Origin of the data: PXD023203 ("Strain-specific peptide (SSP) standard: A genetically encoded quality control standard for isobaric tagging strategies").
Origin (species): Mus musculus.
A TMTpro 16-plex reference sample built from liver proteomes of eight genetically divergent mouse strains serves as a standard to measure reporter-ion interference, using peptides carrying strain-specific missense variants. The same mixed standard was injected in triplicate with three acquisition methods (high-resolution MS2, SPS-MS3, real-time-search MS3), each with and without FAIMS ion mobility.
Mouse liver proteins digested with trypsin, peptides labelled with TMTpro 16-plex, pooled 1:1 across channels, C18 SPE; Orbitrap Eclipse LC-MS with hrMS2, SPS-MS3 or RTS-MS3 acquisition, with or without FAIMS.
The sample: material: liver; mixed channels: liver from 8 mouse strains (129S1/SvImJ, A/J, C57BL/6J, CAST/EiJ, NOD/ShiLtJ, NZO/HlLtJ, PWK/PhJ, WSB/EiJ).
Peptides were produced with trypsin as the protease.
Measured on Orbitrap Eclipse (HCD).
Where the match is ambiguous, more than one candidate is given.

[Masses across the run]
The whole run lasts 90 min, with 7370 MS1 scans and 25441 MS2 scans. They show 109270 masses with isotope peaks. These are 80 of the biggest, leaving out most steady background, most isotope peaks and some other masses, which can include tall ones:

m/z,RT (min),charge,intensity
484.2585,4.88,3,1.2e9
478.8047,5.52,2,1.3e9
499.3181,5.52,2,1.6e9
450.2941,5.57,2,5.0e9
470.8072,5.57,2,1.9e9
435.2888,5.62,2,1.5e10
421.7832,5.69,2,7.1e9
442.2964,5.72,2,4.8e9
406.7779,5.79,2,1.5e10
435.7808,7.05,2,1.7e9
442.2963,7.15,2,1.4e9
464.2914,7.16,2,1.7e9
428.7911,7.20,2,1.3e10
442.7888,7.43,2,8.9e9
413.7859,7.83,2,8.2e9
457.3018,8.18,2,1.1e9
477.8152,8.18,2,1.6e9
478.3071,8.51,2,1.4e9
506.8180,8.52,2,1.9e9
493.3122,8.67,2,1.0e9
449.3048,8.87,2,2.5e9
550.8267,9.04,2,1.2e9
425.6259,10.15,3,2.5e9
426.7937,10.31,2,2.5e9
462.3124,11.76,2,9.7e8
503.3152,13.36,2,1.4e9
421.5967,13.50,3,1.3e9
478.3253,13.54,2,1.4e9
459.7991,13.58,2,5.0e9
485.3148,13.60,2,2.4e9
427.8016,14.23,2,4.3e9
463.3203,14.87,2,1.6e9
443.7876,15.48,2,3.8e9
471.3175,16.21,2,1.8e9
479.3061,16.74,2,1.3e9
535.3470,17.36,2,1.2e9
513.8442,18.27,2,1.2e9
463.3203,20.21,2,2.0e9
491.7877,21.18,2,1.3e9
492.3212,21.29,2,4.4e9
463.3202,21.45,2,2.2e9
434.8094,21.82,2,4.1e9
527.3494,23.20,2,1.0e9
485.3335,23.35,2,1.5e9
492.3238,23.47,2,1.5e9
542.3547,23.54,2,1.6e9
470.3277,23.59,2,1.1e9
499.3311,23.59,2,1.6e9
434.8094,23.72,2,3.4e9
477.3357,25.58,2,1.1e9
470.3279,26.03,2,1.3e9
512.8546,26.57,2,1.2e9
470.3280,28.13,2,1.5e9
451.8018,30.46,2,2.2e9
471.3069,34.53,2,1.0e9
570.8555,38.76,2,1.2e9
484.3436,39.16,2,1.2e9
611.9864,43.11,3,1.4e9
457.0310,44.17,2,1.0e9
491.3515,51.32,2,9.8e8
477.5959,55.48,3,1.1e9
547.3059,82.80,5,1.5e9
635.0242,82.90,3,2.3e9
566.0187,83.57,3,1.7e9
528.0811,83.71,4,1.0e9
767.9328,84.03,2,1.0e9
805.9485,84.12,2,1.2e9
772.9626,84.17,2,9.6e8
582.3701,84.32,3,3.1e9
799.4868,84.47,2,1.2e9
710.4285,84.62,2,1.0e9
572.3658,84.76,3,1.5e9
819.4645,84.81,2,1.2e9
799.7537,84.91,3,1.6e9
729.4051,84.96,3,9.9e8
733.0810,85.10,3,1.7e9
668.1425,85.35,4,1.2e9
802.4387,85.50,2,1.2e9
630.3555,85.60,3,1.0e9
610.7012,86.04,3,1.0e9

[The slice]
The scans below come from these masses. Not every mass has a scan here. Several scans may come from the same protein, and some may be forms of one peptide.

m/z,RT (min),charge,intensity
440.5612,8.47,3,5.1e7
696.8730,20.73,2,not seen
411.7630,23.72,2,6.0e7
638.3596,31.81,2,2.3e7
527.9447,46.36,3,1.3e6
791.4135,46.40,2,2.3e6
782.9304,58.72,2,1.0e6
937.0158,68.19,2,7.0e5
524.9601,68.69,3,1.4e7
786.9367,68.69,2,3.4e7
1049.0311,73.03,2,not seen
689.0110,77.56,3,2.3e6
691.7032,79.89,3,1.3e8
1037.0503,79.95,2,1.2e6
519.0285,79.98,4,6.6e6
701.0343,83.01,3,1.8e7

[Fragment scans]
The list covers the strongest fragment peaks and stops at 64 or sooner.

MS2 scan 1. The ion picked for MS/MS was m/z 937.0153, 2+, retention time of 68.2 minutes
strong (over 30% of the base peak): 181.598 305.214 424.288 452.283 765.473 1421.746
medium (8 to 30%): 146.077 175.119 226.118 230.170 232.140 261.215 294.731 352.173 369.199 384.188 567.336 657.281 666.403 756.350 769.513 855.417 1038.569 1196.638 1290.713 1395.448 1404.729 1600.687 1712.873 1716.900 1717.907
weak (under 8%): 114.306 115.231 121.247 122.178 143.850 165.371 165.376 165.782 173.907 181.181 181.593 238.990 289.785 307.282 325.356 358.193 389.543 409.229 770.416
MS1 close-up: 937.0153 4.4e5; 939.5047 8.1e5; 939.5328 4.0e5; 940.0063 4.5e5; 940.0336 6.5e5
Hits:
1. [+304.2071]-FPQASASDVVVVHGR, 99%
Protein: 3-ketoacyl-CoA thiolase A, peroxisomal (Acaa1a, Q921H8)
Explained peaks: 175.119 (y1); 232.140 (y2); 369.199 (y3); 567.336 (y5); 666.403 (y6); 765.473 (y7); 1038.569 (y10); 1196.638 (y12); 1421.746 (y14); 452.283 (b1); 352.173 (y3-NH3); 1404.729 (y14-NH3); 424.288 (a1); 226.118 (PQ internal); 384.188 (PQAS internal); 305.214 (whole tag)

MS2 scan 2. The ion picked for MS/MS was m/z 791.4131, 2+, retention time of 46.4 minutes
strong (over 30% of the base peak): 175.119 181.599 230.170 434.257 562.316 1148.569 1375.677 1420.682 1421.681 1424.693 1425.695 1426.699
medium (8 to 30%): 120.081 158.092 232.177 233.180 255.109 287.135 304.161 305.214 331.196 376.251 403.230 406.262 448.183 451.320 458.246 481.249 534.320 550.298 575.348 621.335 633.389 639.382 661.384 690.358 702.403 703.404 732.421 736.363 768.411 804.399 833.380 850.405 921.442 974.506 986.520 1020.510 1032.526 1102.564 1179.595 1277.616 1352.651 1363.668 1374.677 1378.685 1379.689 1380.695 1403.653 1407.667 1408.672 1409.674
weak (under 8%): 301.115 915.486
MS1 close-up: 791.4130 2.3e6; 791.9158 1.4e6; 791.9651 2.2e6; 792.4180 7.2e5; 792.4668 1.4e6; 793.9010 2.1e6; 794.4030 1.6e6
Hits:
1. [+304.2071]-EQVANS[+27.9949]AFVER, 90%
Protein: Heat shock protein HSP 90-beta (Hsp90ab1, P11499)
Explained peaks: 175.119 (y1); 304.161 (y2); 403.230 (y3); 550.298 (y4); 621.335 (y5); 736.363 (y6); 850.405 (y7); 921.442 (y8); 1020.510 (y9); 1148.569 (y10); 434.257 (b1); 562.316 (b2); 661.384 (b3); 732.421 (b4); 1032.526 (b7); 1179.595 (b8); 158.092 (y1-NH3); 287.135 (y2-NH3); 833.380 (y7-NH3); 406.262 (a1); 534.320 (a2); 633.389 (a3); 301.115 (ANS[+27.9949] internal); 448.183 (NS[+27.9949]AF internal); 120.081 (F immonium); 305.214 (whole tag)

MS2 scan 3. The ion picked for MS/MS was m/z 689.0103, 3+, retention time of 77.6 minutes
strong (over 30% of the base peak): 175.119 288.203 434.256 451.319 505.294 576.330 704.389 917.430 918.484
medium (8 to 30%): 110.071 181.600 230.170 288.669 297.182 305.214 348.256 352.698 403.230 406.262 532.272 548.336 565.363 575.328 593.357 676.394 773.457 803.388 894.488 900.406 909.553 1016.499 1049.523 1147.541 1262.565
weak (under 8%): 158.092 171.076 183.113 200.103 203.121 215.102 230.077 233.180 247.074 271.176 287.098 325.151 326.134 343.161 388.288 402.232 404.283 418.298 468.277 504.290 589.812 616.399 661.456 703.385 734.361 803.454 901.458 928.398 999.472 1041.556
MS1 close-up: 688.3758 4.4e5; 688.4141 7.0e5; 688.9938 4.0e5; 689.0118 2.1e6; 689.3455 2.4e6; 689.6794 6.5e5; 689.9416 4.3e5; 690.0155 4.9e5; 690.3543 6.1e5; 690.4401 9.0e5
Hits:
1. [+304.2071]-EAAQVDMVNDGVEDLR, 99%
Protein: Glutathione S-transferase P 2 (Gstp2, P46425)
Explained peaks: 175.119 (y1); 288.203 (y2); 403.230 (y3); 532.272 (y4); 803.388 (y7); 917.430 (y8); 1016.499 (y9); 1147.541 (y10); 1262.565 (y11); 434.256 (b1); 505.294 (b2); 576.330 (b3); 704.389 (b4); 803.454 (b5); 918.484 (b6); 1049.523 (b7); 158.092 (y1-NH3); 271.176 (y2-NH3); 900.406 (y8-NH3); 999.472 (y9-NH3); 901.458 (b6-NH3); 406.262 (a1); 548.336 (a3); 676.394 (a4); 200.103 (AQ internal); 215.102 (VD internal); 230.077 (ND internal); 247.074 (DM internal); 287.098 (NDG internal); 343.161 (QVD internal); 305.214 (whole tag)

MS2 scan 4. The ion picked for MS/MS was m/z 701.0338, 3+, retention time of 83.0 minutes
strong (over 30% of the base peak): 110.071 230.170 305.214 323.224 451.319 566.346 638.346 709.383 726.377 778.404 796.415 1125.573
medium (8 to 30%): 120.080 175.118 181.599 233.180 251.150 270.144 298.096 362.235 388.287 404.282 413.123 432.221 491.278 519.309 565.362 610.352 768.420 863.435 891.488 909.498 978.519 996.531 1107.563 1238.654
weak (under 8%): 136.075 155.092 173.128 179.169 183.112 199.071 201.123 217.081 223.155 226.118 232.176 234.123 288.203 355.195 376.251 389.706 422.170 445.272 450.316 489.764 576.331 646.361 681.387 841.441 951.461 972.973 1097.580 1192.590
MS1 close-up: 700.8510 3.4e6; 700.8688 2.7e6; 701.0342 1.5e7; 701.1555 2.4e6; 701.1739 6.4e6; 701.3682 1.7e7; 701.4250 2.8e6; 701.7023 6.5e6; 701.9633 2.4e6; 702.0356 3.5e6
Hits:
1. [+304.2071]-GT[+27.9949]FASLSELHC[+57.0215]DK[+304.2071], 90%
Protein: Hemoglobin subunit beta-1 (Hbb-b1, P02088) (or a close relative)
Explained peaks: 451.319 (y1); 566.346 (y2); 726.377 (y3); 863.435 (y4); 432.221 (y4++); 1192.590 (y7); 362.235 (b1); 491.278 (b2); 638.346 (b3); 709.383 (b4); 796.415 (b5); 909.498 (b6); 996.531 (b7); 1125.573 (b8); 1238.654 (b9); 778.404 (b5-H2O); 891.488 (b6-H2O); 978.519 (b7-H2O); 1107.563 (b8-H2O); 610.352 (a3); 681.387 (a4); 768.420 (a5); 1097.580 (a8); 173.128 (SL-CO internal); 183.112 (SL-H2O internal); 199.071 (SE-H2O internal); 201.123 (SL internal); 217.081 (SE internal); 223.155 (LH-CO internal); 251.150 (LH internal); 298.096 (HC[+57.0215] internal); 413.123 (HC[+57.0215]D internal); 110.071 (H immonium); 120.080 (F immonium); 305.214 (whole tag)

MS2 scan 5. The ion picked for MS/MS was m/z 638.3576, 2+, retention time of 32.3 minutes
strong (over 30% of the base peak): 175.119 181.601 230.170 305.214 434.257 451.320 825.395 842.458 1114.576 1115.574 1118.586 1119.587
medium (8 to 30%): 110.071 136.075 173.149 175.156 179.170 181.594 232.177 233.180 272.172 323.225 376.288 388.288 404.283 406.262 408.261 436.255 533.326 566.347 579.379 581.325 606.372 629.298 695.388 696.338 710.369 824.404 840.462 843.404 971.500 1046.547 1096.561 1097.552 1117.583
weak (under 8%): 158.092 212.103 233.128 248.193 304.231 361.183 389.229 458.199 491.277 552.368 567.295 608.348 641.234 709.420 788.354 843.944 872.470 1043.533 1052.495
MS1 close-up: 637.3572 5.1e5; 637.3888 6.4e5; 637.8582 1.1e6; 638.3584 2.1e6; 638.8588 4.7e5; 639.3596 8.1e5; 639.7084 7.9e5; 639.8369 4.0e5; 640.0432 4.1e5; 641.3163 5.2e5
Hits: no reliable match

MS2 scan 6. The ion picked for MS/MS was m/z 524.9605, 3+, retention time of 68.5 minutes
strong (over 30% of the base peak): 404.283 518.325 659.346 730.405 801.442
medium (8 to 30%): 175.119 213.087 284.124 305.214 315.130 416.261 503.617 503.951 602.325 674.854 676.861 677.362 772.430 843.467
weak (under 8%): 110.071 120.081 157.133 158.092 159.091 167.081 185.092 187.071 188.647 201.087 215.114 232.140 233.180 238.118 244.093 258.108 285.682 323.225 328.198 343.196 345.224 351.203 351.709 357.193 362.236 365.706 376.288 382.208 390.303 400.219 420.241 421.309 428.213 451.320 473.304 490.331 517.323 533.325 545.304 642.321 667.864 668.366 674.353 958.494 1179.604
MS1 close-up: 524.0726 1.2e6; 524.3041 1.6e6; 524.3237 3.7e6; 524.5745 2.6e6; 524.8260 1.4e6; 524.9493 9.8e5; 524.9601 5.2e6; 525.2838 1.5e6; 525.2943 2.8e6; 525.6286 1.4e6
Hits:
1. [+304.2071]-VNPDAIGGEALGR, 99%
Protein: a variant or close relative of Hemoglobin subunit beta-1 (Hbb-b1, P02088)
Explained peaks: 175.119 (y1); 232.140 (y2); 345.224 (y3); 416.261 (y4); 545.304 (y5); 602.325 (y6); 659.346 (y7); 772.430 (y8); 843.467 (y9); 958.494 (y10); 404.283 (b1); 518.325 (b2); 730.405 (b4); 801.442 (b5); 158.092 (y1-NH3); 215.114 (y2-NH3); 328.198 (y3-NH3); 642.321 (y7-NH3); 376.288 (a1); 490.331 (a2); 185.092 (PD-CO internal); 187.071 (DA internal); 201.087 (EA internal); 213.087 (PD internal); 244.093 (GGE internal); 258.108 (GEA internal); 284.124 (PDA internal); 315.130 (GGEA internal); 305.214 (whole tag)

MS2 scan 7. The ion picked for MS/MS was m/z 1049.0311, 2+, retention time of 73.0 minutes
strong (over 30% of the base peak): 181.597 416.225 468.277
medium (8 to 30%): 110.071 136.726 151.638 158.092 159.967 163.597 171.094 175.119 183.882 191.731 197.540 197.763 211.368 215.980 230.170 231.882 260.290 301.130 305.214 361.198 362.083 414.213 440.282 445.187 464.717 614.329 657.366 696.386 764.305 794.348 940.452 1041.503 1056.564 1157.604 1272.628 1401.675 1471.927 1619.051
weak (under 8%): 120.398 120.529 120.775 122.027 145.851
Hits:
1. [+304.2071]-YLDEDTVYHLQPSGR, 99%
Protein: S-adenosylmethionine synthase isoform type-1 (Mat1a, Q91X83)
Explained peaks: 175.119 (y1); 416.225 (y4); 657.366 (y6); 1056.564 (y9); 1157.604 (y10); 1272.628 (y11); 1401.675 (y12); 468.277 (b1); 696.386 (b3); 940.452 (b5); 1041.503 (b6); 158.092 (y1-NH3); 440.282 (a1); 414.213 (YHL internal); 445.187 (EDTV internal); 110.071 (H immonium); 305.214 (whole tag)

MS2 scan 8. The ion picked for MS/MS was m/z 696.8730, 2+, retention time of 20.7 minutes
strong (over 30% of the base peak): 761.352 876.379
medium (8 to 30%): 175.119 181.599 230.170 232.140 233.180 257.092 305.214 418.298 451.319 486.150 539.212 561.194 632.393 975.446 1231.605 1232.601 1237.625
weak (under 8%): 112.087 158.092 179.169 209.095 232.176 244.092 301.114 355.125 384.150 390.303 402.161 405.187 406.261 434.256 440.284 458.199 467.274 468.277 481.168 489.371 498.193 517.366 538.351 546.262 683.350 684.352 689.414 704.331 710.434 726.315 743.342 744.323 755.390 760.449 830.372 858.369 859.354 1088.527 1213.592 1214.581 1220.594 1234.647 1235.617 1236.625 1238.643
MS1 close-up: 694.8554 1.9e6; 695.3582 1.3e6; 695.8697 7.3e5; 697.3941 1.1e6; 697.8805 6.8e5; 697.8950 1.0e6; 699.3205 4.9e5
Hits:
1. [+304.2071]-LVN[+0.9840]GASANEGR, 99%
Protein: Galectin-3-binding protein (Lgals3bp, Q07797)
Explained peaks: 175.119 (y1); 232.140 (y2); 546.262 (y5); 704.331 (y7); 761.352 (y8); 876.379 (y9); 975.446 (y10); 418.298 (b1); 517.366 (b2); 632.393 (b3); 689.414 (b4); 760.449 (b5); 158.092 (y1-NH3); 458.199 (y4-NH3); 743.342 (y8-H2O); 744.323 (y8-NH3); 858.369 (y9-H2O); 859.354 (y9-NH3); 390.303 (a1); 489.371 (a2); 244.092 (NE internal); 301.114 (NEG internal); 402.161 (SANE internal); 112.087 (R-NH3 immonium); 305.214 (whole tag)

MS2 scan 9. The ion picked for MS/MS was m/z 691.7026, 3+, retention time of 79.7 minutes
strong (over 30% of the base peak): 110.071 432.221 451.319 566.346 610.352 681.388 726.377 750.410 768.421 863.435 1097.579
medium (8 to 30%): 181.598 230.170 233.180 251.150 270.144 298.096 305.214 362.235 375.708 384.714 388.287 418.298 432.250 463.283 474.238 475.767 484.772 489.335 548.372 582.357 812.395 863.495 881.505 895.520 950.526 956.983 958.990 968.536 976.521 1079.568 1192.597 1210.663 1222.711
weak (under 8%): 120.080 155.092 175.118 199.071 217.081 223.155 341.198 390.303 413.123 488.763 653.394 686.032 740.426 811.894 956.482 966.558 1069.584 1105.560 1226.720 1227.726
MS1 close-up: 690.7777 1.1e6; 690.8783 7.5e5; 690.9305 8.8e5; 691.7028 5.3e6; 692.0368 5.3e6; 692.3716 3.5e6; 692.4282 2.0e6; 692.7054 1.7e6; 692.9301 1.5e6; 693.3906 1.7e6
Against scan 4, the neutral mass is about 27.99 Da lighter. Shared peaks include scan 4's b1, y1, y2, y3, y4, y4++ and y7. Moved by the same mass: scan 4's b2 to 463.283, b3 to 610.352, b4 to 681.388, b5 to 768.421, b6 to 881.505.
Hits:
1. [+304.2071]-GTFASLSELHC[+57.0215]DK[+304.2071], 99%
Protein: Hemoglobin subunit beta-1 (Hbb-b1, P02088) (or a close relative)
Explained peaks: 451.319 (y1); 566.346 (y2); 726.377 (y3); 863.435 (y4); 432.221 (y4++); 976.521 (y5); 488.763 (y5++); 1105.560 (y6); 1192.597 (y7); 362.235 (b1); 463.283 (b2); 610.352 (b3); 681.388 (b4); 768.421 (b5); 881.505 (b6); 968.536 (b7); 1097.579 (b8); 1210.663 (b9); 811.894 (b12++); 750.410 (b5-H2O); 863.495 (b6-H2O); 950.526 (b7-H2O); 1079.568 (b8-H2O); 582.357 (a3); 653.394 (a4); 740.426 (a5); 1069.584 (a8); 686.032 (parent-NH3+++); 199.071 (SE-H2O internal); 217.081 (SE internal); 223.155 (LH-CO internal); 251.150 (LH internal); 298.096 (HC[+57.0215] internal); 413.123 (HC[+57.0215]D internal); 110.071 (H immonium); 120.080 (F immonium); 305.214 (whole tag); 812.395 (b12++ 13C)

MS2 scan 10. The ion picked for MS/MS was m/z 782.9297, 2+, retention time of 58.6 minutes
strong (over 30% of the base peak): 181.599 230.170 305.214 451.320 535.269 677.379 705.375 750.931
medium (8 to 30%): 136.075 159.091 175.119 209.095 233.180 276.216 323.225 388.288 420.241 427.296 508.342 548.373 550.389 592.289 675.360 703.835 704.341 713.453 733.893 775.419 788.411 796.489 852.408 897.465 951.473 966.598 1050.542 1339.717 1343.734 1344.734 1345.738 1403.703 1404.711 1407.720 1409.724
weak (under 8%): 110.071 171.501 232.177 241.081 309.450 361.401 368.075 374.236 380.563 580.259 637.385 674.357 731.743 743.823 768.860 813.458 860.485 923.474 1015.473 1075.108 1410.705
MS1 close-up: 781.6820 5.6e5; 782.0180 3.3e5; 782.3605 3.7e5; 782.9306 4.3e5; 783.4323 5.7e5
Hits:
1. [+304.2071]-DDGLM[+15.9949]YVK[+304.2071], 99%
Protein: Arylacetamide deacetylase (Aadac, Q99PG0)
Explained peaks: 451.320 (y1); 550.389 (y2); 713.453 (y3); 860.485 (y4); 420.241 (b1); 535.269 (b2); 592.289 (b3); 705.375 (b4); 852.408 (b5); 1015.473 (b6); 796.489 (y4-CH4SO); 966.598 (y6-CH4SO); 788.411 (b5-CH4SO); 951.473 (b6-CH4SO); 1050.542 (b7-CH4SO); 677.379 (a4); 750.931 (parent-CH4SO++); 136.075 (Y immonium); 305.214 (whole tag)

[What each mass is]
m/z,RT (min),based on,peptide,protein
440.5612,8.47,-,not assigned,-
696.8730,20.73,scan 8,[+304.2071]-LVN[+0.9840]GASANEGR,Lgals3bp
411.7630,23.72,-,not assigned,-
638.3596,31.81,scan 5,not assigned,-
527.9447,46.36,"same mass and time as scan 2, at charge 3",[+304.2071]-EQVANS[+27.9949]AFVER,Hsp90ab1
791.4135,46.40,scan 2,[+304.2071]-EQVANS[+27.9949]AFVER,Hsp90ab1
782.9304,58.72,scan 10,[+304.2071]-DDGLM[+15.9949]YVK[+304.2071],Aadac
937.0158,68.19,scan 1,[+304.2071]-FPQASASDVVVVHGR,Acaa1a
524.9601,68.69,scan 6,[+304.2071]-VNPDAIGGEALGR,a variant or close relative of Hbb-b1
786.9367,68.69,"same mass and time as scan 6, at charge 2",[+304.2071]-VNPDAIGGEALGR,a variant or close relative of Hbb-b1
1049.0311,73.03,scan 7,[+304.2071]-YLDEDTVYHLQPSGR,Mat1a
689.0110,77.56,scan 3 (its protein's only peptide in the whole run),[+304.2071]-EAAQVDMVNDGVEDLR,Gstp2 (rests on one peptide)
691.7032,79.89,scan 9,[+304.2071]-GTFASLSELHC[+57.0215]DK[+304.2071],Hbb-b1 (or a close relative)
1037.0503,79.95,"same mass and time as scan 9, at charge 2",[+304.2071]-GTFASLSELHC[+57.0215]DK[+304.2071],Hbb-b1 (or a close relative)
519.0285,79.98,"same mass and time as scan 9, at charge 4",[+304.2071]-GTFASLSELHC[+57.0215]DK[+304.2071],Hbb-b1 (or a close relative)
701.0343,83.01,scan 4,[+304.2071]-GT[+27.9949]FASLSELHC[+57.0215]DK[+304.2071],Hbb-b1 (or a close relative)

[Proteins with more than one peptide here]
- Scans 4, 6 and 9: 2 peptides of Hemoglobin subunit beta-1 (Hbb-b1, P02088) or of its close relatives.